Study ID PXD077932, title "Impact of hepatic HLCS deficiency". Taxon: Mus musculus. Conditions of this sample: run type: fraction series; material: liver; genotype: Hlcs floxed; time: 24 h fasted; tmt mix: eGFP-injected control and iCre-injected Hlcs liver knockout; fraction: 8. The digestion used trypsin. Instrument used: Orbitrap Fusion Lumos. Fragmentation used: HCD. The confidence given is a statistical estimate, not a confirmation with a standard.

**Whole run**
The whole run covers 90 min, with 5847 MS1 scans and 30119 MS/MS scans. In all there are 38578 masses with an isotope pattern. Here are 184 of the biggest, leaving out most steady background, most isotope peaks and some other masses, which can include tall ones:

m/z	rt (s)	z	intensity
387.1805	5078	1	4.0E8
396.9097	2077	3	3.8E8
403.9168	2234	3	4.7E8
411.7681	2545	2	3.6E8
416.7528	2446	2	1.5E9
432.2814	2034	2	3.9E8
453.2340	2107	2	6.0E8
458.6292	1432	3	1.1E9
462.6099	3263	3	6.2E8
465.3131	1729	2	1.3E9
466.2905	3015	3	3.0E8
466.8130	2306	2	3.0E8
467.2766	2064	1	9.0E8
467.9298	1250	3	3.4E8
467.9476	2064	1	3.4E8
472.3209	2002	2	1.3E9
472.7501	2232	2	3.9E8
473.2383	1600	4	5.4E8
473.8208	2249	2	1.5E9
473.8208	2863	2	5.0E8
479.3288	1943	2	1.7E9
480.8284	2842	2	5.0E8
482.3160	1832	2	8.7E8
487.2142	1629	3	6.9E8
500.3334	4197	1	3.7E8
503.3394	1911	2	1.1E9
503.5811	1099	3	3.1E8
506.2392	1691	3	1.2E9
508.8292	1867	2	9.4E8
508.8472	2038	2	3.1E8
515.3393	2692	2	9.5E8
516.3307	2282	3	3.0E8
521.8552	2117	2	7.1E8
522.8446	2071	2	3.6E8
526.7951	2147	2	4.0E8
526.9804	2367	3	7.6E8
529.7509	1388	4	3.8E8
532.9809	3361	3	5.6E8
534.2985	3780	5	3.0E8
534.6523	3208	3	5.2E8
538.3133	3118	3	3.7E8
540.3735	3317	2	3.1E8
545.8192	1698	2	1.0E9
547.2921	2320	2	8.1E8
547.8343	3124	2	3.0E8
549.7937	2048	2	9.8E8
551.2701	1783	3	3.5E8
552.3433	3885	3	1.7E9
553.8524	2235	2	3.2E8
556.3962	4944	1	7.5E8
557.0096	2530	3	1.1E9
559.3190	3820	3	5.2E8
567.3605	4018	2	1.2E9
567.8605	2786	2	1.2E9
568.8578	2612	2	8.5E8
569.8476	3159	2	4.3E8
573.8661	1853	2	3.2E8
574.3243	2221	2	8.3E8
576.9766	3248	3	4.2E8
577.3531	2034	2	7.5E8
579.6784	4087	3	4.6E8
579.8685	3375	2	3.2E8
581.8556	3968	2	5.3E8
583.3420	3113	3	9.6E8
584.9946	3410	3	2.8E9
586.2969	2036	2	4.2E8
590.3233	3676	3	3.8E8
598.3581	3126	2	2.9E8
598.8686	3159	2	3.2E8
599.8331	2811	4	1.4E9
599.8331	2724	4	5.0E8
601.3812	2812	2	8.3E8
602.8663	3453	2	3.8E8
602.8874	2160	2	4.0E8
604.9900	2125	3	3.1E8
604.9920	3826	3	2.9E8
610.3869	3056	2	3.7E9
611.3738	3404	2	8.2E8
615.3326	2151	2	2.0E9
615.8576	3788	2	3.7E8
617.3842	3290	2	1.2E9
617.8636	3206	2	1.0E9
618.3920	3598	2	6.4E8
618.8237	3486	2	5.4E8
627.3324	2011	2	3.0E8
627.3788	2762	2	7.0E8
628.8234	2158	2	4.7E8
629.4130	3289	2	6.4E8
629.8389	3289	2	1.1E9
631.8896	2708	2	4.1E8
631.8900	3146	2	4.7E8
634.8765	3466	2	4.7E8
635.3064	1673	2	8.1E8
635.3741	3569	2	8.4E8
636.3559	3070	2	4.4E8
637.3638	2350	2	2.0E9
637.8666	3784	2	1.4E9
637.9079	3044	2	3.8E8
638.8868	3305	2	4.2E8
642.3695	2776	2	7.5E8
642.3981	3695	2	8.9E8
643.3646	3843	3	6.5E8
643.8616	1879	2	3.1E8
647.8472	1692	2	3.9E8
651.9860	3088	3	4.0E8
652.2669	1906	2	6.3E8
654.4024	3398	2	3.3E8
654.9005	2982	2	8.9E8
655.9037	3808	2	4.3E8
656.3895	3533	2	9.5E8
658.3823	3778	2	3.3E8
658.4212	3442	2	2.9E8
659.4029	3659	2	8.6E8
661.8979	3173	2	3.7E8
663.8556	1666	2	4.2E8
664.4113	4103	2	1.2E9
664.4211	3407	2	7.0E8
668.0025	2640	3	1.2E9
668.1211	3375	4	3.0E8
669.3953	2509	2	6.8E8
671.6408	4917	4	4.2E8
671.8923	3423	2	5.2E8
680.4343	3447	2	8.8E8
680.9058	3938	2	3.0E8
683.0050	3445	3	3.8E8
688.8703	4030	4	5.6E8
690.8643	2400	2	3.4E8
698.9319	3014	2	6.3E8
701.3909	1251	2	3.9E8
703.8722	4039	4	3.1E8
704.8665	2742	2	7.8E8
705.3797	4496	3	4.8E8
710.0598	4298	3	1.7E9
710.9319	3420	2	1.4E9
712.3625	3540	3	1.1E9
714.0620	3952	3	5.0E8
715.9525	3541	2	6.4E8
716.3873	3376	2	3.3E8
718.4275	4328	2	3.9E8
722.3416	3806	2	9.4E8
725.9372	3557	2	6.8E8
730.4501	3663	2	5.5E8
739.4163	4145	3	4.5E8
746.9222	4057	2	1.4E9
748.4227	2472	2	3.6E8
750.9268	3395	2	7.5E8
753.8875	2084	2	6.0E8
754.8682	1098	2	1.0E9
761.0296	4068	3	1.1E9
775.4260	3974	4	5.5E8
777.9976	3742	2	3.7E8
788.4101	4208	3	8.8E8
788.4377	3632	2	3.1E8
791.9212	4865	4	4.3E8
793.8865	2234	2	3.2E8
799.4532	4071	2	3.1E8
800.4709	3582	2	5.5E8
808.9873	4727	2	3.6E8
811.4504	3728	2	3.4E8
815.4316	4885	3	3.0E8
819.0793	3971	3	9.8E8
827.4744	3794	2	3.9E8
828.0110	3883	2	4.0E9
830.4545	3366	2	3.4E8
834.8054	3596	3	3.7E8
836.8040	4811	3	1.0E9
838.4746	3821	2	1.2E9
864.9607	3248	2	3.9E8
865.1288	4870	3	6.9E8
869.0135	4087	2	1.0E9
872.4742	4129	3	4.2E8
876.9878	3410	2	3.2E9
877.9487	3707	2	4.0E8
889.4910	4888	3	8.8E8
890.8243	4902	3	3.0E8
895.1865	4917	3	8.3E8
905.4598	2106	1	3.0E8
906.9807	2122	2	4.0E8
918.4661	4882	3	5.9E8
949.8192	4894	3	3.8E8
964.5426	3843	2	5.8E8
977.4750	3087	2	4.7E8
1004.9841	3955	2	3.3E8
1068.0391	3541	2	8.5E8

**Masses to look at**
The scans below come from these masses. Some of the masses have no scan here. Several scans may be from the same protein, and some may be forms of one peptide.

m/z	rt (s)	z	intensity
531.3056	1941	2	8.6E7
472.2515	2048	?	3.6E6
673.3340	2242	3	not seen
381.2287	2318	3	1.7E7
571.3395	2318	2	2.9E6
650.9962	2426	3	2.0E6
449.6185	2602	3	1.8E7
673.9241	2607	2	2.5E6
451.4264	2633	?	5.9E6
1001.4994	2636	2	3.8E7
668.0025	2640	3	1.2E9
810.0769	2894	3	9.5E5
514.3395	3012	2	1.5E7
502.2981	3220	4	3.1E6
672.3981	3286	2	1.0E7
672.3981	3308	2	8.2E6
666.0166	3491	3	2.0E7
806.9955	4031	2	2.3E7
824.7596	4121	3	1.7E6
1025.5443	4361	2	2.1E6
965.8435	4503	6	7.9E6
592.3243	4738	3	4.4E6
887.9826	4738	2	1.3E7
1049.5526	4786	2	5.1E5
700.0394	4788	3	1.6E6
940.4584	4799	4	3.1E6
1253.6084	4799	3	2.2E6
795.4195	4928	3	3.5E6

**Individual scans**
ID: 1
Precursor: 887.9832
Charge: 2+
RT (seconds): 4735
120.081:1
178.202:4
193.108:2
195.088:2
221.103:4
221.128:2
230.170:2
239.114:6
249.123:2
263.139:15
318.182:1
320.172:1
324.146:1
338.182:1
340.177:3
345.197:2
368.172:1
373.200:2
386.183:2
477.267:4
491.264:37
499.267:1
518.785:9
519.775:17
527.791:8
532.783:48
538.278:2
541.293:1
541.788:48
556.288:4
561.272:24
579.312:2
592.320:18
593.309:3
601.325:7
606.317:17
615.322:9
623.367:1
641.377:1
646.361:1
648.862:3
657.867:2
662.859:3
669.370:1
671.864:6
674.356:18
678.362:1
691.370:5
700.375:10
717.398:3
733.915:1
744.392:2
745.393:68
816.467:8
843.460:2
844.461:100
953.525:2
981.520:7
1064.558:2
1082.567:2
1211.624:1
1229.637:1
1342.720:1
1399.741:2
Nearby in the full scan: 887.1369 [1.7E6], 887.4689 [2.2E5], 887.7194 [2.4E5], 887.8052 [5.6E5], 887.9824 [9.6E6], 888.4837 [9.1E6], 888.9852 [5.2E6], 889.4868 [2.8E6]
Rank 1: [TMT6plex]-DTDIAVHTFLGIPF
Match probability: 0.99
From: Pyrethroid hydrolase Ces2e (Ces2e, Q8BK48)
Identified fragments: Imm-F 120.081; internal HT-H2O 221.103; internal TF-CO 221.128; whole tag 230.170; internal HT 239.114; internal TF 249.123; y2 263.139; internal FLG 318.182; internal VHT-H2O 320.172; internal VHT 338.182; b1 345.197; internal HTF-H2O 368.172; internal HTF 386.183; b7^2 491.264; internal HTFL 499.267; b8-H2O^2 532.783; b8^2 541.788; b3 561.272; b9-H2O^2 606.317; b9^2 615.322; a4 646.361; b10-H2O^2 662.859; b10^2 671.864; b4 674.356; b11-H2O^2 691.370; b11^2 700.375; a5 717.398; b5 745.393; a6 816.467; b6 844.461; a7 953.525; b7 981.520; b8-H2O 1064.558; b8 1082.567; b9-H2O 1211.624; b9 1229.637; b10 1342.720; b11 1399.741

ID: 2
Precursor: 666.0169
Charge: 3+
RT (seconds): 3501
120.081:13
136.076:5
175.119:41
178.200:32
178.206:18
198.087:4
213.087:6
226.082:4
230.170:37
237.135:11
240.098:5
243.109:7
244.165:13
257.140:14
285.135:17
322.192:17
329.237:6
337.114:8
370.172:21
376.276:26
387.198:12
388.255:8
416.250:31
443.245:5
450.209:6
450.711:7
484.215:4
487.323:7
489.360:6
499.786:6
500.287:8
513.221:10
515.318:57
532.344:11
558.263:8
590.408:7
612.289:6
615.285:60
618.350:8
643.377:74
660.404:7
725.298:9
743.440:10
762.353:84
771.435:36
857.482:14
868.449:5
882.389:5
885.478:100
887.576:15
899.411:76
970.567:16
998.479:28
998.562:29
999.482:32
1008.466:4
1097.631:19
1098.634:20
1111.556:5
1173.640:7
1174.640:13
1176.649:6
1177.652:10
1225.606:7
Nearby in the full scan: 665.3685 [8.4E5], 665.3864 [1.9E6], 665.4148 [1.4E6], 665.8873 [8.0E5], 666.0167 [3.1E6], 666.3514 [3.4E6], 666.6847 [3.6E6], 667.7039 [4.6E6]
Rank 1: [TMT6plex]-WVQQNIVHFGGNPDR
Match probability: 0.99
From: Pyrethroid hydrolase Ces2e (Ces2e, Q8BK48)
Identified fragments: Imm-F 120.081; y1 175.119; internal PD 213.087; whole tag 230.170; internal VH 237.135; internal QN 243.109; internal HF-CO 257.140; internal HF 285.135; y3-NH3 370.172; y3 387.198; a1 388.255; b1 416.250; y8^2 450.209; y8^2+i 450.711; y4-NH3 484.215; a2 487.323; b2 515.318; y5 558.263; y6 615.285; b3 643.377; a4 743.440; y7 762.353; b4 771.435; a5 857.482; b5-NH3 868.449; y8-NH3 882.389; b5 885.478; y8 899.411; a6 970.567; y9 998.479; b6 998.562; y9+i 999.482; b7 1097.631; b7+i 1098.634; y10 1111.556; y11 1225.606

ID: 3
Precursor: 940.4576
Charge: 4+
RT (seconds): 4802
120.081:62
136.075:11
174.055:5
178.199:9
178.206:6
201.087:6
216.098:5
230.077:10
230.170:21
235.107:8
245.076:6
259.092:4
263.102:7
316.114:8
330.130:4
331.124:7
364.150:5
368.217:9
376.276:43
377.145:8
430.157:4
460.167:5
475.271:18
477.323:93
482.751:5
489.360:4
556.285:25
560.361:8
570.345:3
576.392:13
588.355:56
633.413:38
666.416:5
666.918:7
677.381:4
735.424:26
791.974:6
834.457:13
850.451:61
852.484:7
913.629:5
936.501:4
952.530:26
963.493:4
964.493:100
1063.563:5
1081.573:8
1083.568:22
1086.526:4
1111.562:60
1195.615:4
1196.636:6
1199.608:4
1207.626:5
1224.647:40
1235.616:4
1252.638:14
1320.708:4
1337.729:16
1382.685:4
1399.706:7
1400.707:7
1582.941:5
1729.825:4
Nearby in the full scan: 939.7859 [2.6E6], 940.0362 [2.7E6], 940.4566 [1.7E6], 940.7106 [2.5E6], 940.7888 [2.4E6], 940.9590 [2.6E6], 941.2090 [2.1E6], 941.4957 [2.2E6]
Rank 1: [TMT6plex]-SGTIFDNFLITNDEAYAEEFGNETW[Dioxidation]GVTK[TMT6plex]
Match probability: 0.90
From: Calreticulin (Calr, P14211)
Identified fragments: Imm-F 120.081; Imm-Y 136.075; internal EA 201.087; internal TN 216.098; internal DN 230.077; whole tag 230.170; internal AY 235.107; internal DE 245.076; internal EE 259.092; internal FD 263.102; internal DEA 316.114; internal AEE 330.130; internal TND 331.124; internal EAY 364.150; y1 376.276; internal FDN 377.145; internal NDEA 430.157; internal TNDE 460.167; b3 475.271; y2 477.323; a4 560.361; b4-H2O 570.345; y3 576.392; b4 588.355; y4 633.413; b5 735.424; y5-NH3 834.457; b6 850.451; a7 936.501; y6 952.530; b7 964.493; y7-H2O 1063.563; y7 1081.573; a8 1083.568; b8 1111.562; y8 1195.615; b9-NH3 1207.626; b9 1224.647; y9-NH3 1235.616; y9 1252.638; b10-NH3 1320.708; b10 1337.729; y10-NH3 1382.685; y10 1399.706; y10+i 1400.707

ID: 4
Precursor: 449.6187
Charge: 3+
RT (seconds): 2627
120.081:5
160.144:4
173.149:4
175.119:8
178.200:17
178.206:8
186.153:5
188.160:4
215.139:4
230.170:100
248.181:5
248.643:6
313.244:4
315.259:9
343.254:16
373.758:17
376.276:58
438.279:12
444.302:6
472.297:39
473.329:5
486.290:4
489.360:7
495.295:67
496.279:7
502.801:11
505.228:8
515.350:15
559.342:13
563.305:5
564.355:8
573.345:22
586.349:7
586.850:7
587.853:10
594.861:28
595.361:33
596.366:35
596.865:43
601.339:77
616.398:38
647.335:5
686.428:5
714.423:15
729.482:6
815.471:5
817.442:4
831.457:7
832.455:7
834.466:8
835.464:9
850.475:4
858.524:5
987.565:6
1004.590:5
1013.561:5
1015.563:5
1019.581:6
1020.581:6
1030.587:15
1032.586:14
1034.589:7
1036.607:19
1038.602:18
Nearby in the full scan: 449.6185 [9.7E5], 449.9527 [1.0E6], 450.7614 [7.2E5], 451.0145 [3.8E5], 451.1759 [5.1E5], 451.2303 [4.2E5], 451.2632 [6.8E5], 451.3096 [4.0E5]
Rank 1: [TMT6plex]-IEEITRK[TMT6plex]
Match probability: 0.99
From: Pyrethroid hydrolase Ces2e (Ces2e, Q8BK48)
Identified fragments: whole tag 230.170; a1 315.259; b1 343.254; y4^2 373.758; y1 376.276; y5^2 438.279; a2 444.302; b2 472.297; b6^2 486.290; y6^2 502.801; y2-NH3 515.350; a3 573.345; b3 601.339; y3-NH3 616.398; a4 686.428; b4 714.423; y4-NH3 729.482; b5 815.471; y5-NH3 858.524; y6-NH3 987.565; y6 1004.590

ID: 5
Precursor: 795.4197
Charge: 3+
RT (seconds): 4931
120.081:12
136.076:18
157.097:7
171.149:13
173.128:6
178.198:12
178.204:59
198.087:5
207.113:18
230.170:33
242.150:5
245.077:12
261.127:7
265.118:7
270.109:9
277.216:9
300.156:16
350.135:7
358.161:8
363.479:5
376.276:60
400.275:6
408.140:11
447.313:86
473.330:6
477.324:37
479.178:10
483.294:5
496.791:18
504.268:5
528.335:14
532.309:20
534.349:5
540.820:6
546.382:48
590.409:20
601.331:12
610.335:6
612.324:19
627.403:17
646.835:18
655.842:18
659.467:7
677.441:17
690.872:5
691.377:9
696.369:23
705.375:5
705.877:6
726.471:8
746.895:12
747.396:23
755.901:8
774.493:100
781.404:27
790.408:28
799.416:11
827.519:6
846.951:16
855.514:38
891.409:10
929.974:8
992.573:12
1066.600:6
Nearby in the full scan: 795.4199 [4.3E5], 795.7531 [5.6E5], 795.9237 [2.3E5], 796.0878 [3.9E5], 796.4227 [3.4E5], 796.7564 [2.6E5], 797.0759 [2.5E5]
Rank 1: SFDELGEIIQSVYEDLVAK[TMT6plex]
Match probability: 0.99
From: ATP-citrate synthase (Acly, Q91V92)
Identified fragments: Imm-F 120.081; Imm-Y 136.076; a2 207.113; whole tag 230.170; internal ELG 300.156; b3 350.135; internal DEL 358.161; y1 376.276; internal YED 408.140; y2 447.313; b4 479.178; y3 546.382; y4 659.467; y5 774.493; b8 891.409; y7 1066.600

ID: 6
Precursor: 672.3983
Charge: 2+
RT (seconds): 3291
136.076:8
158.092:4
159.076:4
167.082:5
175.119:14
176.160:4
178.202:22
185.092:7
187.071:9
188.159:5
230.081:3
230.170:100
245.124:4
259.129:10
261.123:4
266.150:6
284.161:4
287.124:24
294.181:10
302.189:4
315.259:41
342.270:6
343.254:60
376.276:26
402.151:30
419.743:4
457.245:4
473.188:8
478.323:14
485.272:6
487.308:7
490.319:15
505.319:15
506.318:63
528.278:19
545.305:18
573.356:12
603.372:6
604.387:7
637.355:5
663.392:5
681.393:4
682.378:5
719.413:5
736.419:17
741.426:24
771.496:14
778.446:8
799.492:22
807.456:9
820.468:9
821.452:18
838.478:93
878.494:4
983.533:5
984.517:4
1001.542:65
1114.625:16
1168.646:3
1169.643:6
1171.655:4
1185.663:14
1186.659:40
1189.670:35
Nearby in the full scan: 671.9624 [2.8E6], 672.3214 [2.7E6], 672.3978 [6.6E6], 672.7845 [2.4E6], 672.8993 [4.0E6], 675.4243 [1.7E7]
Rank 1: [TMT6plex]-IYPPVPSVSR
Match probability: 0.99
From: Cytochrome P450 4A12A (Cyp4a12a, Q91WL5) (or a close relative)
Identified fragments: Imm-Y 136.076; y1-NH3 158.092; internal PS-H2O 167.082; y1 175.119; internal PS 185.092; whole tag 230.170; y2-NH3 245.124; internal YP 261.123; internal VPS-H2O 266.150; internal VPS 284.161; internal PPV 294.181; a1 315.259; b1 343.254; y8^2 419.743; internal YPPV 457.245; a2 478.323; b2 506.318; y5-NH3 528.278; y5 545.305; b3 603.372; parent-H2O^2 663.392; y7 741.426; a5 771.496; b5 799.492; y8-H2O 820.468; y8-NH3 821.452; y8 838.478; y9-H2O 983.533; y9-NH3 984.517; y9 1001.542

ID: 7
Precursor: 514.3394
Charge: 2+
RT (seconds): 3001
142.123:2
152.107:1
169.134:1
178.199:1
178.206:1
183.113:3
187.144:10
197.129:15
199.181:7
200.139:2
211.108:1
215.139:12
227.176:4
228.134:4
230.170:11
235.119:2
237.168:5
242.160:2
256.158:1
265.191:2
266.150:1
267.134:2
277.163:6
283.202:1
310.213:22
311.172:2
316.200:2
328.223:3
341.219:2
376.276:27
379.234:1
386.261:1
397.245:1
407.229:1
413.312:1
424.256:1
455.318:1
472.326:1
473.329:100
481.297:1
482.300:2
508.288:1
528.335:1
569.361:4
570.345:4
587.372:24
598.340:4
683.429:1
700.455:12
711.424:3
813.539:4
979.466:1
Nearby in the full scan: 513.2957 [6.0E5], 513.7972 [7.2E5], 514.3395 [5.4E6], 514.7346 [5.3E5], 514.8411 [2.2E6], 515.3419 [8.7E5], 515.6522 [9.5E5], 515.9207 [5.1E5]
Rank 1: LTLLNPK[TMT6plex]
Match probability: 0.99
From: ATP-citrate synthase (Acly, Q91V92)
Identified fragments: a2 187.144; b2-H2O 197.129; internal LL-CO 199.181; internal LN-CO 200.139; b2 215.139; internal LL 227.176; internal LN 228.134; whole tag 230.170; b3-H2O 310.213; b3 328.223; internal LLN 341.219; y1 376.276; y2-H2O 455.318; y2 473.329; y3-H2O 569.361; y3-NH3 570.345; y3 587.372; y4-NH3 683.429; y4 700.455; y5 813.539

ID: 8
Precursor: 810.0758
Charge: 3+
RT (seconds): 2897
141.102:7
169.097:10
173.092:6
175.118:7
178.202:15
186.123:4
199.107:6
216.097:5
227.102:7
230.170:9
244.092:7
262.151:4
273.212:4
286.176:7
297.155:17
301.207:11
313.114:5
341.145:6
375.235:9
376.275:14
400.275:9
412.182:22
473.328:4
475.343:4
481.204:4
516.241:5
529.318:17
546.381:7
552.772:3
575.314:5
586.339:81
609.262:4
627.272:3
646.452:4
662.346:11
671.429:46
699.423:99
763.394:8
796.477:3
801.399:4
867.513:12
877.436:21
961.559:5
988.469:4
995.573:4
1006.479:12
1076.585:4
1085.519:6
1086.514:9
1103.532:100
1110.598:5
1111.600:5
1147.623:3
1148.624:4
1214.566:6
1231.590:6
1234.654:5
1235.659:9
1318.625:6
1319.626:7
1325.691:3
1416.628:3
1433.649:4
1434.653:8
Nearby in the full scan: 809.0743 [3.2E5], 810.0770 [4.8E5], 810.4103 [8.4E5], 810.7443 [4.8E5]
Rank 1: [TMT6plex]-AVEGIPAQDSQPENTSAELSR
Match probability: 0.99
From: TRAF-type zinc finger domain-containing protein 1 (Trafd1, Q3UDK1)
Identified fragments: internal PA-CO 141.102; internal PA 169.097; y1 175.118; internal PE-CO 199.107; internal SQ 216.097; internal PE 227.102; whole tag 230.170; internal QD 244.092; y2 262.151; a1 273.212; internal PAQ 297.155; b1 301.207; internal PEN 341.145; y3 375.235; b2 400.275; internal PAQD 412.182; b3 529.318; y5 575.314; b4 586.339; internal PAQDSQ 627.272; y6 662.346; a5 671.429; b5 699.423; y7 763.394; b6 796.477; b7 867.513; y8 877.436; y9-H2O 988.469; b8 995.573; y9 1006.479; y10-H2O 1085.519; y10-NH3 1086.514; y10 1103.532; b9 1110.598; b9+i 1111.600; y11-NH3 1214.566; y11 1231.590; y12 1318.625; y12+i 1319.626; b11 1325.691; y13-NH3 1416.628; y13 1433.649

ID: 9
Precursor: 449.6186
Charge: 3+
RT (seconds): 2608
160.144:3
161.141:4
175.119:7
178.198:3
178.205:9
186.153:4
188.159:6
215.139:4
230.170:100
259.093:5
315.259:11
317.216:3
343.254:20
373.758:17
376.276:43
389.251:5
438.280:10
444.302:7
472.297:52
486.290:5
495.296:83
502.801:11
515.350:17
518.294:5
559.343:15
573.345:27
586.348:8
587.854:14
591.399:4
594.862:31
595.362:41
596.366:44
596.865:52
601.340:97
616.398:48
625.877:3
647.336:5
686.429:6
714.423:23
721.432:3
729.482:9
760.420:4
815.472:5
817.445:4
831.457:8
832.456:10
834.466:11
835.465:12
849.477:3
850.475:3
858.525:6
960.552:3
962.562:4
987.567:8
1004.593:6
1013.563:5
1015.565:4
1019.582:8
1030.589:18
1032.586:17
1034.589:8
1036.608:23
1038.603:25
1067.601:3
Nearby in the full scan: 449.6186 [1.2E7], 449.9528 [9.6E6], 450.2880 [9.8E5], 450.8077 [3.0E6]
The same precursor as scan 4 and at about the same time. Shared peaks include that scan's b4, b5, b6^2, y1, y4^2, y5^2, y6 and y6^2.
Rank 1: [TMT6plex]-IEEITRK[TMT6plex]
Match probability: 0.99
From: Pyrethroid hydrolase Ces2e (Ces2e, Q8BK48)
Identified fragments: whole tag 230.170; a1 315.259; y3^2 317.216; b1 343.254; y4^2 373.758; y1 376.276; y5^2 438.280; a2 444.302; b2 472.297; b6^2 486.290; y6^2 502.801; y2-NH3 515.350; a3 573.345; b3 601.340; y3-NH3 616.398; a4 686.429; b4 714.423; y4-NH3 729.482; b5 815.472; y5-NH3 858.525; y6-NH3 987.567; y6 1004.593

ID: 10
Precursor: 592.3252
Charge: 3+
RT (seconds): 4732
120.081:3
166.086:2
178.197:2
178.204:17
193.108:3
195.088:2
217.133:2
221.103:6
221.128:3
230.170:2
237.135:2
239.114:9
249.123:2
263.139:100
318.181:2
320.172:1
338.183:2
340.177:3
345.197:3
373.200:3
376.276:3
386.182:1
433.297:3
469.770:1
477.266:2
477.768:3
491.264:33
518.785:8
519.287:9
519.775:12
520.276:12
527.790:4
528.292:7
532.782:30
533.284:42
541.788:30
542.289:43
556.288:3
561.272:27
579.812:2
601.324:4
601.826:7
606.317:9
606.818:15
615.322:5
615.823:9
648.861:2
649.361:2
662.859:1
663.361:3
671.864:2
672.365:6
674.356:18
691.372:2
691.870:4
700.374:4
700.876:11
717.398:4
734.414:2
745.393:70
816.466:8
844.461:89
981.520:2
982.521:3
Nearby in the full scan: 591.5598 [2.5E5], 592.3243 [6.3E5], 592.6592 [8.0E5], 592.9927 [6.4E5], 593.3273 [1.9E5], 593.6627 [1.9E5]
Same neutral mass as scan 1, in a different charge state and at about the same time. Shared peaks include scan 1's b6, b7, b7^2, b8^2, b9^2, b10^2, b11^2 and y2.
Rank 1: [TMT6plex]-DTDIAVHTFLGIPF
Match probability: 0.99
From: Pyrethroid hydrolase Ces2e (Ces2e, Q8BK48)
Identified fragments: Imm-F 120.081; y1 166.086; internal HT-H2O 221.103; internal TF-CO 221.128; whole tag 230.170; internal VH 237.135; internal HT 239.114; internal TF 249.123; y2 263.139; internal FLG 318.181; internal VHT-H2O 320.172; internal VHT 338.183; b1 345.197; internal HTF 386.182; b7^2 491.264; b8-H2O^2 532.782; b8^2 541.788; b3 561.272; b9-H2O^2 606.317; b9^2 615.322; b10-H2O^2 662.859; b10^2 671.864; b4 674.356; b11-H2O^2 691.372; b11^2 700.374; a5 717.398; b5 745.393; a6 816.466; b6 844.461; b7 981.520

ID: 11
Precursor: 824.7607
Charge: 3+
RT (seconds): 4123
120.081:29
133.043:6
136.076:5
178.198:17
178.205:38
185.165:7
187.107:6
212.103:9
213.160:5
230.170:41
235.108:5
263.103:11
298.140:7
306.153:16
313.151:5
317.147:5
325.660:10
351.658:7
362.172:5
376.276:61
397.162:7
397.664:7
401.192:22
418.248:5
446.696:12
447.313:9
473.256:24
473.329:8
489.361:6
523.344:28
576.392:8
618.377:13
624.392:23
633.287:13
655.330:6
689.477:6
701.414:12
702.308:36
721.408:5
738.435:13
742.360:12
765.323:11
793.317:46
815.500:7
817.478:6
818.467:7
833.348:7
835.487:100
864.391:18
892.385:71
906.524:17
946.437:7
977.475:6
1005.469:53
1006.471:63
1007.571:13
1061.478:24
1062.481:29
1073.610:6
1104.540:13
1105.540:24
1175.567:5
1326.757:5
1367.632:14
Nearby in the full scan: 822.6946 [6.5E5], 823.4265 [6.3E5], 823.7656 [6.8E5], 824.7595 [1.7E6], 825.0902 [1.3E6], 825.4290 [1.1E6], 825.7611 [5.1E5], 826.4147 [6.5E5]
Rank 1: [TMT6plex]-GADC[Carbamidomethyl]C[Carbamidomethyl]VLVFDVTAPNTFK[TMT6plex]
Match probability: 0.99
From: Ras-related protein Rab-7a (Rab7a, P51150)
Identified fragments: Imm-F 120.081; Imm-C(cam) 133.043; internal VL-CO 185.165; internal PN 212.103; internal VL 213.160; whole tag 230.170; internal FD-CO 235.108; internal FD 263.103; internal PNT 313.151; internal VFD 362.172; y1 376.276; y5^2 418.248; b3 473.256; y2 523.344; y3 624.392; b4 633.287; y4-NH3 721.408; y4 738.435; a5 765.323; b5 793.317; y5-H2O 817.478; y5-NH3 818.467; y5 835.487; a6 864.391; b6 892.385; y6 906.524; a7 977.475; b7 1005.469; b7+i 1006.471; y7 1007.571; b8 1104.540

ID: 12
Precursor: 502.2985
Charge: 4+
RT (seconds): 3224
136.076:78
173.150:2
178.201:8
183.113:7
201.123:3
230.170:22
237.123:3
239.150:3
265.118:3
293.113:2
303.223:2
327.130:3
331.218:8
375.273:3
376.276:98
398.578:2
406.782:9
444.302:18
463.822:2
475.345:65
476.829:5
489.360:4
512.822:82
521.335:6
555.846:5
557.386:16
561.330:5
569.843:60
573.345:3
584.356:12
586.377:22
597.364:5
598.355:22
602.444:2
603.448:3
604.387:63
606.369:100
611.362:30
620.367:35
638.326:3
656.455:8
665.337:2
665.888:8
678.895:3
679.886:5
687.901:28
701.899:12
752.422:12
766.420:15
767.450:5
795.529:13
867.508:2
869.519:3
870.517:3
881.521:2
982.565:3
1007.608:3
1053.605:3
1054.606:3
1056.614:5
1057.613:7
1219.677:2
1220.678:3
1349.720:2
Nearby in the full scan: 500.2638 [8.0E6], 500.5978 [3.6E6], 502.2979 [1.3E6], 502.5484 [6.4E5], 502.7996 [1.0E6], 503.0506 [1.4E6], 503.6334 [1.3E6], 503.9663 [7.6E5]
Rank 1: [TMT6plex]-TLIVRPDNTYEVK[TMT6plex]
Match probability: 0.99
From: Calreticulin (Calr, P14211)
Identified fragments: Imm-Y 136.076; whole tag 230.170; internal TY-CO 237.123; internal TY 265.118; internal YE 293.113; a1 303.223; internal PDN 327.130; b1 331.218; y1 376.276; b5^2 406.782; b2 444.302; y2 475.345; b7^2 512.822; b3 557.386; b8-NH3^2 561.330; b8^2 569.843; y3-H2O 586.377; y3 604.387; b9-H2O^2 611.362; b9^2 620.367; b4 656.455; b10^2 701.899; b11^2 766.420; y4 767.450; b5-NH3 795.529; b7-NH3 1007.608

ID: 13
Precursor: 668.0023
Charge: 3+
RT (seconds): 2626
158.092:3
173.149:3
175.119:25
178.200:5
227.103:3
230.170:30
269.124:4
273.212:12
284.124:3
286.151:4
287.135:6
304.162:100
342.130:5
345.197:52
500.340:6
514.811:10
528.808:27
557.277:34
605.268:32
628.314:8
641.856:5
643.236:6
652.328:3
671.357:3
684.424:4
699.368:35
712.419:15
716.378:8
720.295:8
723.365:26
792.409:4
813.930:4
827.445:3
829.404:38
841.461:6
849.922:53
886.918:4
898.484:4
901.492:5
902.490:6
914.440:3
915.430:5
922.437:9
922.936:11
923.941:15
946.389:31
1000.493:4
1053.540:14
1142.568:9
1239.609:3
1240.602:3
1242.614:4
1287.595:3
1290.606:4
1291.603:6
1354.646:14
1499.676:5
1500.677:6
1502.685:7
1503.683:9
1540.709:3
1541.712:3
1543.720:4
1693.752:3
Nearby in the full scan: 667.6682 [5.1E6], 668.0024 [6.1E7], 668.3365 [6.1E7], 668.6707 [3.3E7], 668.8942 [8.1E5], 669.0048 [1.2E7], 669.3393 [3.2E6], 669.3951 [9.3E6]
Rank 1: [TMT6plex]-DPDAAK[TMT6plex]PEDWDER
Match probability: 0.99
From: Calreticulin (Calr, P14211)
Identified fragments: y1-NH3 158.092; y1 175.119; internal PE 227.103; whole tag 230.170; internal PDA 284.124; y2-H2O 286.151; y2-NH3 287.135; y2 304.162; internal PED 342.130; b1 345.197; internal AAK[TMT6plex] 500.340; b6^2 528.808; b3 557.277; y4 605.268; b4 628.314; b8^2 641.856; internal PEDWD 643.236; y8^2 652.328; b9^2 699.368; internal PDAAK[TMT6plex] 712.419; y5 720.295; y10^2 723.365; b10^2 792.409; y12^2 829.404; b11^2 849.922; b12^2 914.440; y7 946.389; y11-NH3 1543.720

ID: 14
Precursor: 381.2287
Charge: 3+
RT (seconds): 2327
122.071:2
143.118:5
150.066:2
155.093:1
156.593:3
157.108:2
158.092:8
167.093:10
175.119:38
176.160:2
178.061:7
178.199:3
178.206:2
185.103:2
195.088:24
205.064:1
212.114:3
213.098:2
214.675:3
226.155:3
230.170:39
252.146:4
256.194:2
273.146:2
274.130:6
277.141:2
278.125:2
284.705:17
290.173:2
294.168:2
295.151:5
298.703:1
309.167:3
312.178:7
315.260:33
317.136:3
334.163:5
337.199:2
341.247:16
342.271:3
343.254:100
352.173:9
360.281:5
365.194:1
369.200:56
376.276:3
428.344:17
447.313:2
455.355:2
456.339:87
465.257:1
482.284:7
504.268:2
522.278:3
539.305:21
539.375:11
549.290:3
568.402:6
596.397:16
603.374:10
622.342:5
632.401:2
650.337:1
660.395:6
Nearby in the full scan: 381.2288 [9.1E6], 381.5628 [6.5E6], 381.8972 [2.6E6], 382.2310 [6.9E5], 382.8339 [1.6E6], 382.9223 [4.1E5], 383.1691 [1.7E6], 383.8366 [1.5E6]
Rank 1: [TMT6plex]-LIM[Oxidation]GIGHR
Match probability: 0.99
From: ATP-citrate synthase (Acly, Q91V92)
Identified fragments: y2^2 156.593; y1-H2O 157.108; y1-NH3 158.092; internal GH-CO 167.093; y1 175.119; y3^2 185.103; internal GH 195.088; internal M[Oxidation]G 205.064; whole tag 230.170; y2-H2O 294.168; y2-NH3 295.151; y2 312.178; a1 315.260; b1 343.254; y3-NH3 352.173; internal GIGH 365.194; y3 369.200; a2 428.344; b2 456.339; y4-NH3 465.257; y4 482.284; y5-NH3 522.278; y5 539.305; b3-CH4SO 539.375; b4-CH4SO 596.397; b3 603.374; y6-CH4SO 622.342; a4 632.401; b4 660.395

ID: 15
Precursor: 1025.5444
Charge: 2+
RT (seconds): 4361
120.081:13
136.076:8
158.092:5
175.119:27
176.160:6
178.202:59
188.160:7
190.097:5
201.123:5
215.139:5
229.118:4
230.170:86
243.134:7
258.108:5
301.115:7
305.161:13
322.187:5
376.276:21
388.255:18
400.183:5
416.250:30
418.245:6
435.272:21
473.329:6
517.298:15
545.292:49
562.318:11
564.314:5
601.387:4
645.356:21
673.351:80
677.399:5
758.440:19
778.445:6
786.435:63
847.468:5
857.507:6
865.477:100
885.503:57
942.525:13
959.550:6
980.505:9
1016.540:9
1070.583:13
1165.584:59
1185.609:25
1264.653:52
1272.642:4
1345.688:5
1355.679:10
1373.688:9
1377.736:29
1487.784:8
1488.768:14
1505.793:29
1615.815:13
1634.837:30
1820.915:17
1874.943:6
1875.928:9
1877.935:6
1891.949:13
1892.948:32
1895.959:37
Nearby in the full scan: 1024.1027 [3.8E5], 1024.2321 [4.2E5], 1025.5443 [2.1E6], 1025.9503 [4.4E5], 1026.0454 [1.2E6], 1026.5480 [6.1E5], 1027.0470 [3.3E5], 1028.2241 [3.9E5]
Rank 1: [TMT6plex]-WEQIVGQDSTLEIFR
Match probability: 0.99
From: Cytochrome P450 4A12A (Cyp4a12a, Q91WL5)
Identified fragments: Imm-F 120.081; y1-NH3 158.092; y1 175.119; internal TL 215.139; whole tag 230.170; internal LE 243.134; internal EQ 258.108; internal GQD 301.115; y2-NH3 305.161; y2 322.187; a1 388.255; internal VGQD 400.183; b1 416.250; y3-NH3 418.245; y3 435.272; a2 517.298; b2 545.292; y4 564.314; a3 645.356; b3 673.351; y5 677.399; a4 758.440; y6 778.445; b4 786.435; y7-H2O 847.468; a5 857.507; y7 865.477; b5 885.503; b6 942.525; y8 980.505; parent-H2O^2 1016.540; b7 1070.583; y10 1165.584; b8 1185.609; y11 1264.653; b9 1272.642; a10 1345.688; b10-H2O 1355.679; b10 1373.688; y12 1377.736; y13-H2O 1487.784; y13-NH3 1488.768; y13 1505.793; b12 1615.815; y14 1634.837

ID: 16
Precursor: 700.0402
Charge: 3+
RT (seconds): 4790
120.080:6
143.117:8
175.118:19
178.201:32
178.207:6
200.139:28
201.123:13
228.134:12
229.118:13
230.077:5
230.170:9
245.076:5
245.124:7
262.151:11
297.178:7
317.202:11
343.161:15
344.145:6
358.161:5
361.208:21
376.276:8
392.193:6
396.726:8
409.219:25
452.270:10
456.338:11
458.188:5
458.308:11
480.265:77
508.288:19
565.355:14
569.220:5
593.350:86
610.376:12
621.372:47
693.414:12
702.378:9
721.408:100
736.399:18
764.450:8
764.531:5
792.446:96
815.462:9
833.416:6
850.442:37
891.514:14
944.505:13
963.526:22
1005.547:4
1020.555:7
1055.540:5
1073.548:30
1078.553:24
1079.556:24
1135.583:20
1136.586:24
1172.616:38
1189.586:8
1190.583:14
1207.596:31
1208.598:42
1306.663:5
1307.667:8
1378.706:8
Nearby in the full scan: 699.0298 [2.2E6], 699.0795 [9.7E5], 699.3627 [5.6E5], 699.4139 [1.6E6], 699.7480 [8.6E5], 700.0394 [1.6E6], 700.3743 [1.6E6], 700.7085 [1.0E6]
Rank 1: [TMT6plex]-SYIQAVEDLNDLVFSR
Match probability: 0.99
From: Cytochrome P450 4A12A (Cyp4a12a, Q91WL5)
Identified fragments: Imm-F 120.080; y1 175.118; internal LN-CO 200.139; internal VE-CO 201.123; internal LN 228.134; internal VE 229.118; internal ND 230.077; whole tag 230.170; internal ED 245.076; y2-NH3 245.124; y2 262.151; b1 317.202; internal DLN 343.161; internal VED 344.145; internal EDL 358.161; y3-NH3 392.193; y3 409.219; a2 452.270; internal DLND 458.188; b2 480.265; y4 508.288; a3 565.355; b3 593.350; y5 621.372; a4 693.414; b4 721.408; y6 736.399; a5 764.450; b5 792.446; y7-NH3 833.416; y7 850.442; b6 891.514; y8 963.526; b7 1020.555; y9 1078.553; y9+i 1079.556; b8 1135.583; b8+i 1136.586; y10-H2O 1189.586; y10 1207.596; y10+i 1208.598; y11 1306.663

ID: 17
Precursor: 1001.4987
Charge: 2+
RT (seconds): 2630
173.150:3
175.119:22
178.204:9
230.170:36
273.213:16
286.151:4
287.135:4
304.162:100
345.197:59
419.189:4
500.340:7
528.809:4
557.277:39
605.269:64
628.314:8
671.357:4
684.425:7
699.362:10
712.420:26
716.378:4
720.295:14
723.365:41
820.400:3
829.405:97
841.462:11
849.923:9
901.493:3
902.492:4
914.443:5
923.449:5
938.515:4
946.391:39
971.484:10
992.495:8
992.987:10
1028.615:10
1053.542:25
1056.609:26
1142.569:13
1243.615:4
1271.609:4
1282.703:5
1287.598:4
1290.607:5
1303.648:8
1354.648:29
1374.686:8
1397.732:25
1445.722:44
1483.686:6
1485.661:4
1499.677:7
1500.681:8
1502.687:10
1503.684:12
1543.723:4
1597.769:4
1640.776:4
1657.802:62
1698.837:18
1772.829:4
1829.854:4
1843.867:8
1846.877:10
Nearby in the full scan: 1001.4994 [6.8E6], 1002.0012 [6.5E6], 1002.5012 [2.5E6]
Same neutral mass as scan 13, in a different charge state and at about the same time. Shared peaks include that scan's b12^2, y1, y2, y4, y5, y7, y10^2 and y12^2.
Rank 1: [TMT6plex]-DPDAAK[TMT6plex]PEDWDER
Match probability: 0.99
From: Calreticulin (Calr, P14211)
Identified fragments: y1 175.119; whole tag 230.170; y2-H2O 286.151; y2-NH3 287.135; y2 304.162; b1 345.197; y3 419.189; internal AAK[TMT6plex] 500.340; b6^2 528.809; b3 557.277; y4 605.269; b4 628.314; internal PDAAK[TMT6plex] 712.420; y5 720.295; y10^2 723.365; y12-H2O^2 820.400; y12^2 829.405; b11^2 849.923; b12^2 914.443; y7 946.391; parent-H2O^2 992.495; parent-NH3^2 992.987; a6 1028.615; b6 1056.609; b8 1282.703; y8 1303.648; y9 1374.686; b9 1397.732; y10 1445.722; y11-NH3 1543.723; y12-NH3 1640.776; y12 1657.802; b11 1698.837

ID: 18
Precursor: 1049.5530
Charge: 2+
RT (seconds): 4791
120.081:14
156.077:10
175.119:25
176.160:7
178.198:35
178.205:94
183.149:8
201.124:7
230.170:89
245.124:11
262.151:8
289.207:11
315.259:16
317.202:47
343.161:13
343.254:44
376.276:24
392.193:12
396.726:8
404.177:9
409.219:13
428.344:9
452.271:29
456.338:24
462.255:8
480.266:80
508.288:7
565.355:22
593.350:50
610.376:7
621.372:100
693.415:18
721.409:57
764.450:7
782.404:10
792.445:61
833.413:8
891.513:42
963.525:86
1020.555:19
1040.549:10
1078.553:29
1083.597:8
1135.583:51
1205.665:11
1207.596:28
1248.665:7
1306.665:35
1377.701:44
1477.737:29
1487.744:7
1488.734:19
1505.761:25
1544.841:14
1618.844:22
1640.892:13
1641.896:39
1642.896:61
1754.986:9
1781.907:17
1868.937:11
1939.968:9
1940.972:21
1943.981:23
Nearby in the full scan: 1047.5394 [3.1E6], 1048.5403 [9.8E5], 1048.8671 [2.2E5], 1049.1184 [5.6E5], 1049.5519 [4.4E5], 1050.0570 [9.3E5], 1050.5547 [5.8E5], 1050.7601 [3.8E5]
The same neutral mass as scan 16, at another charge and at about the same time. The peaks in common include scan 16's y2, y3, y4, y5, y8, y9, y10 and y11.
Rank 1: [TMT6plex]-SYIQAVEDLNDLVFSR
Match probability: 0.99
From: Cytochrome P450 4A12A (Cyp4a12a, Q91WL5)
Identified fragments: Imm-F 120.081; y1 175.119; whole tag 230.170; y2-NH3 245.124; y2 262.151; a1 289.207; b1 317.202; internal DLN 343.161; y3-NH3 392.193; y3 409.219; a2 452.271; b2-H2O 462.255; b2 480.266; y4 508.288; a3 565.355; b3 593.350; y5 621.372; a4 693.415; b4 721.409; a5 764.450; b5 792.445; y7-NH3 833.413; b6 891.513; y8 963.525; b7 1020.555; parent-H2O^2 1040.549; y9 1078.553; b8 1135.583; y10 1207.596; b9 1248.665; y11 1306.665; y12 1377.701; b11 1477.737; y13-H2O 1487.744; y13-NH3 1488.734; y13 1505.761; y14 1618.844; y15 1781.907

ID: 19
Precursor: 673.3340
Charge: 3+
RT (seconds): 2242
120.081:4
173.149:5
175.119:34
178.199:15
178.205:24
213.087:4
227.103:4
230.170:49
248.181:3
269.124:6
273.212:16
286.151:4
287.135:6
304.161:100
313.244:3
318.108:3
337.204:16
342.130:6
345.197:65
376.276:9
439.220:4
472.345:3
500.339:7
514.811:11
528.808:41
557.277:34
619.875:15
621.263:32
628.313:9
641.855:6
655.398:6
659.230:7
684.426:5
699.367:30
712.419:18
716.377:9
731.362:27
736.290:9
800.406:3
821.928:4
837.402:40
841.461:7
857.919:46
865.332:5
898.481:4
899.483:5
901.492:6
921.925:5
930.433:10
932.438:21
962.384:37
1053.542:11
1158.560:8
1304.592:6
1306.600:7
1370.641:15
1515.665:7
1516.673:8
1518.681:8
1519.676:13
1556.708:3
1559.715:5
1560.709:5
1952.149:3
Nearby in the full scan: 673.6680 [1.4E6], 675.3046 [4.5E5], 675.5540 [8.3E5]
Against scan 13, the neutral mass is about 16.00 Da heavier. Shared peaks include scan 13's b1, b3, b4, b6^2, b8^2, b9^2, y1 and y2. Shifted by that mass, divided by the ion's charge: scan 13's b10^2 to 800.406, b11^2 to 857.919, y4 to 621.263, y5 to 736.290, y7 to 962.384.
Rank 1: [TMT6plex]-DPDAAK[TMT6plex]PEDW[Oxidation]DER
Match probability: 0.90
From: Calreticulin (Calr, P14211)
Identified fragments: y1 175.119; internal PD 213.087; internal PE 227.103; whole tag 230.170; y2-H2O 286.151; y2-NH3 287.135; y2 304.161; internal DW[Oxidation] 318.108; internal PED 342.130; b1 345.197; internal AAK[TMT6plex] 500.339; b6^2 528.808; b3 557.277; y4 621.263; b4 628.313; b8^2 641.855; internal AK[TMT6plex]PE 655.398; internal PEDW[Oxidation]D 659.230; b9^2 699.367; internal PDAAK[TMT6plex] 712.419; y10^2 731.362; y5 736.290; b10^2 800.406; y12^2 837.402; b11^2 857.919; y6 865.332; y7 962.384; y11-NH3 1559.715; y11-NH3+i 1560.709

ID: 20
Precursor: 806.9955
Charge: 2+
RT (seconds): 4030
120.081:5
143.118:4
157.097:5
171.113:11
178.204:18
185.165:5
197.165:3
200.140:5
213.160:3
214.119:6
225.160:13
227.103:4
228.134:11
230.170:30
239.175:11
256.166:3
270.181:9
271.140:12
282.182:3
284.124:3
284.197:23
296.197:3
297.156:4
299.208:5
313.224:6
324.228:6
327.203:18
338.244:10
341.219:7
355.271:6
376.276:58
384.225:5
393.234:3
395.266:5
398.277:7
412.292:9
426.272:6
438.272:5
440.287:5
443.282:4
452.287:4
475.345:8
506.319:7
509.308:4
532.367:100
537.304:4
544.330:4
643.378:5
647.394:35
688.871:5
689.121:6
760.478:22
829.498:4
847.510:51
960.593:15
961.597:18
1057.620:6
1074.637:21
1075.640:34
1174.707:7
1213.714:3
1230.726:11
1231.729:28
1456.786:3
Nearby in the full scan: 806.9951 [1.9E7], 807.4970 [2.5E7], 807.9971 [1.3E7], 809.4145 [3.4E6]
Rank 1: LGLVGVNLSLDGVK[TMT6plex]
Match probability: 0.99
From: ATP-citrate synthase (Acly, Q91V92)
Identified fragments: a2 143.118; internal VG 157.097; b2 171.113; internal LV-CO 185.165; internal NL-CO 200.140; internal LV 213.160; internal VN 214.119; internal NL 228.134; whole tag 230.170; internal VGV 256.166; internal GLV 270.181; internal GVN 271.140; b3 284.197; internal VNL 327.203; y1 376.276; internal GVNL 384.225; a5 412.292; b5 440.287; y2 475.345; y3 532.367; y4 647.394; y5 760.478; y6-H2O 829.498; y6 847.510; y7 960.593; y7+i 961.597; y8-NH3 1057.620; y8 1074.637; y10 1230.726

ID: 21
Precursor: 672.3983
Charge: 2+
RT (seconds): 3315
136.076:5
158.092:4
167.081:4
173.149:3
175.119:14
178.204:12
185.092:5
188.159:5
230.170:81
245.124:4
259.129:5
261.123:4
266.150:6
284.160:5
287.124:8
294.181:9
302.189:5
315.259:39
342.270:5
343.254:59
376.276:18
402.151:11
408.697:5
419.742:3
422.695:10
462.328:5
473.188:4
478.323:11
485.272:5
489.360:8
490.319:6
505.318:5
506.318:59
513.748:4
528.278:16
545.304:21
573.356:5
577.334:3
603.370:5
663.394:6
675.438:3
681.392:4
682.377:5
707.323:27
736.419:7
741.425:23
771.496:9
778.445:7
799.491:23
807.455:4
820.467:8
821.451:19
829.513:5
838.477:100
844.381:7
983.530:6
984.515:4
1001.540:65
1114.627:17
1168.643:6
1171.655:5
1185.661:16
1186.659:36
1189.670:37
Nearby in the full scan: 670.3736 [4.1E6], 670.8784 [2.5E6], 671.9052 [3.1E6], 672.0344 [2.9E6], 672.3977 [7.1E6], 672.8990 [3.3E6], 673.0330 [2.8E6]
Same precursor as scan 6 and at about the same time. Recurring here: scan 6's b3, b5, y1, y5, y7, y8, y8^2 and y9.
Rank 1: [TMT6plex]-IYPPVPSVSR
Match probability: 0.99
From: Cytochrome P450 4A12A (Cyp4a12a, Q91WL5) (or a close relative)
Identified fragments: Imm-Y 136.076; y1-NH3 158.092; internal PS-H2O 167.081; y1 175.119; internal PS 185.092; whole tag 230.170; y2-NH3 245.124; internal YP 261.123; internal VPS-H2O 266.150; internal VPS 284.160; internal PPV 294.181; a1 315.259; b1 343.254; y8^2 419.742; a2 478.323; b2 506.318; y5-NH3 528.278; y5 545.304; internal PPVPSV 577.334; b3 603.370; parent-H2O^2 663.394; y7 741.425; a5 771.496; b5 799.491; y8-H2O 820.467; y8-NH3 821.451; y8 838.477; y9-H2O 983.530; y9-NH3 984.515; y9 1001.540
Probable second peptide in the scan: [TMT6plex]-C[Carbamidomethyl]TTDHISAAGPWLK[TMT6plex], 3+, precursor 672.36. Ions: y1 376.276; y2 489.360; y3 675.438; b4 707.323; y5 829.513; b5 844.381

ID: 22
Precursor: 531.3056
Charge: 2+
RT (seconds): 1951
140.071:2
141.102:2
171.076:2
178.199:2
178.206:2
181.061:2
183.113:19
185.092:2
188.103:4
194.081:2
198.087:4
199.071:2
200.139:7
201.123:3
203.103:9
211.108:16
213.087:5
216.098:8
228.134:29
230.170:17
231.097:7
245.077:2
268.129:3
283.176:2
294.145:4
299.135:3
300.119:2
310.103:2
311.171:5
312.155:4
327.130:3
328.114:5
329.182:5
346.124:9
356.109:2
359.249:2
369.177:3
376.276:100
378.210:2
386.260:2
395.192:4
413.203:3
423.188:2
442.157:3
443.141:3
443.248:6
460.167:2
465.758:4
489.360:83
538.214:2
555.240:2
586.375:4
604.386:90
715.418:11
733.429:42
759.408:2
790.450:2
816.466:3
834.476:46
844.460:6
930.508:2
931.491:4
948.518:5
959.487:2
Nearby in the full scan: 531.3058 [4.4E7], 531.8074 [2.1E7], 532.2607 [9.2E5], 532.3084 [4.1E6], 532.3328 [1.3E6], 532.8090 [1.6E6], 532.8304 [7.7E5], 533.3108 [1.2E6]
Rank 1: LNTEDIK[TMT6plex]
Match probability: 0.99
From: ATP-citrate synthase (Acly, Q91V92)
Identified fragments: internal NT-CO 188.103; internal NT-H2O 198.087; a2 200.139; internal TE-CO 203.103; b2-NH3 211.108; internal TE-H2O 213.087; internal NT 216.098; b2 228.134; whole tag 230.170; internal TE 231.097; internal ED 245.077; b3-H2O 311.171; b3-NH3 312.155; internal TED-H2O 328.114; b3 329.182; internal TED 346.124; y1-NH3 359.249; y1 376.276; internal NTED 460.167; y6-H2O^2 465.758; y2 489.360; b5-H2O 555.240; y3-H2O 586.375; y3 604.386; y4-H2O 715.418; y4 733.429; y5-H2O 816.466; y5 834.476; y6-H2O 930.508; y6-NH3 931.491; y6 948.518

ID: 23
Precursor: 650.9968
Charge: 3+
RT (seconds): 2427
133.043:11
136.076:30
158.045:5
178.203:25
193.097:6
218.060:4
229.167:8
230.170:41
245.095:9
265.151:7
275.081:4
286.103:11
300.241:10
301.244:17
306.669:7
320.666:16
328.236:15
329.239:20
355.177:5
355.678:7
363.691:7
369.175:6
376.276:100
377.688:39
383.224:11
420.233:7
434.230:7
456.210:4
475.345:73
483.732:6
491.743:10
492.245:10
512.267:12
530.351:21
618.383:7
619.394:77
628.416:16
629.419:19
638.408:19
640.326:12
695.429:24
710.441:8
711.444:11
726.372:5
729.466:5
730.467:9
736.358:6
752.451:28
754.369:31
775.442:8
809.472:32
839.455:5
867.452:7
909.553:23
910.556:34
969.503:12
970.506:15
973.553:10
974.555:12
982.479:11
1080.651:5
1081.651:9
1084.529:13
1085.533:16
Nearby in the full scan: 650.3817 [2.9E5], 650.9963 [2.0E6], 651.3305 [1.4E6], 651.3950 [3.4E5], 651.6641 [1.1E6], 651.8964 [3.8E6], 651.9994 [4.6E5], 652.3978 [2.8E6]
Rank 1: [TMT6plex]-H[Oxidation]EQNIDC[Carbamidomethyl]GGGYVK[TMT6plex]
Match probability: 0.90
From: Calreticulin (Calr, P14211)
Identified fragments: Imm-C(cam) 133.043; Imm-Y 136.076; internal C[Carbamidomethyl]G 218.060; whole tag 230.170; internal C[Carbamidomethyl]GG 275.081; b3^2 320.666; b4-NH3^2 369.175; y1 376.276; b4^2 377.688; b1 383.224; b5^2 434.230; y2 475.345; b6^2 491.743; b6^2+i 492.245; b2 512.267; y3 638.408; b3 640.326; y4 695.429; a4 726.372; b4-H2O 736.358; y5 752.451; b4 754.369; y6 809.472; a5 839.455; b5 867.452; y7 969.503; b6 982.479; y8 1084.529; y8+i 1085.533

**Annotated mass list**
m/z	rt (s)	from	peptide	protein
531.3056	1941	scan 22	LNTEDIK[TMT6plex]	Acly
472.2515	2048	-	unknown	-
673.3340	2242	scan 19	[TMT6plex]-DPDAAK[TMT6plex]PEDW[Oxidation]DER	Calr
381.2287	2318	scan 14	[TMT6plex]-LIM[Oxidation]GIGHR	Acly
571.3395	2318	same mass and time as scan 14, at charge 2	[TMT6plex]-LIM[Oxidation]GIGHR	Acly
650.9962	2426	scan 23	[TMT6plex]-H[Oxidation]EQNIDC[Carbamidomethyl]GGGYVK[TMT6plex]	Calr
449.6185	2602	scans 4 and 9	[TMT6plex]-IEEITRK[TMT6plex]	Ces2e
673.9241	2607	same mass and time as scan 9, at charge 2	[TMT6plex]-IEEITRK[TMT6plex]	Ces2e
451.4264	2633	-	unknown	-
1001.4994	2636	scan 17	[TMT6plex]-DPDAAK[TMT6plex]PEDWDER	Calr
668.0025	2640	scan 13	[TMT6plex]-DPDAAK[TMT6plex]PEDWDER	Calr
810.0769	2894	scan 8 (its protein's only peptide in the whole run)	[TMT6plex]-AVEGIPAQDSQPENTSAELSR	Trafd1 (rests on one peptide)
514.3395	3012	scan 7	LTLLNPK[TMT6plex]	Acly
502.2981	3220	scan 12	[TMT6plex]-TLIVRPDNTYEVK[TMT6plex]	Calr
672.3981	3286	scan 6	[TMT6plex]-IYPPVPSVSR	Cyp4a12a (or a close relative)
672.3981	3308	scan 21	[TMT6plex]-IYPPVPSVSR	Cyp4a12a (or a close relative)
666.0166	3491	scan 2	[TMT6plex]-WVQQNIVHFGGNPDR	Ces2e
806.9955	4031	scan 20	LGLVGVNLSLDGVK[TMT6plex]	Acly
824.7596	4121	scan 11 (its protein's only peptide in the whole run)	[TMT6plex]-GADC[Carbamidomethyl]C[Carbamidomethyl]VLVFDVTAPNTFK[TMT6plex]	Rab7a (rests on one peptide)
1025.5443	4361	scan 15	[TMT6plex]-WEQIVGQDSTLEIFR	Cyp4a12a
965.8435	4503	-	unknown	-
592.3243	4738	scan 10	[TMT6plex]-DTDIAVHTFLGIPF	Ces2e
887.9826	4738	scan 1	[TMT6plex]-DTDIAVHTFLGIPF	Ces2e
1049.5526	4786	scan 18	[TMT6plex]-SYIQAVEDLNDLVFSR	Cyp4a12a
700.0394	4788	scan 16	[TMT6plex]-SYIQAVEDLNDLVFSR	Cyp4a12a
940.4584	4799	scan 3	[TMT6plex]-SGTIFDNFLITNDEAYAEEFGNETW[Dioxidation]GVTK[TMT6plex]	Calr
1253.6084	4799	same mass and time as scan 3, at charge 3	[TMT6plex]-SGTIFDNFLITNDEAYAEEFGNETW[Dioxidation]GVTK[TMT6plex]	Calr
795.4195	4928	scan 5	SFDELGEIIQSVYEDLVAK[TMT6plex]	Acly

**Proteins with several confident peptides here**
- Scans 1, 2, 4, 9 and 10: 3 peptides of Pyrethroid hydrolase Ces2e (Ces2e, Q8BK48). These scans cover residues 50-63, 207-221 and 360-366 of its 559 residues.
- Scans 3, 12, 13, 17, 19 and 23: 4 peptides of Calreticulin (Calr, P14211). These scans cover residues 99-111, 173-185, 210-222 and 323-351 of its 416 residues.
- Scans 5, 7, 14, 20 and 22: 5 peptides of ATP-citrate synthase (Acly, Q91V92). These scans cover residues 69-82, 160-166, 266-272, 779-797 and 959-966 of its 1091 residues.
- Scans 6, 15, 16, 18 and 21: 3 peptides of Cytochrome P450 4A12A (Cyp4a12a, Q91WL5). These scans cover residues 171-185, 214-229 and 380-389 of its 508 residues. 1 of the peptides could also come from a close relative.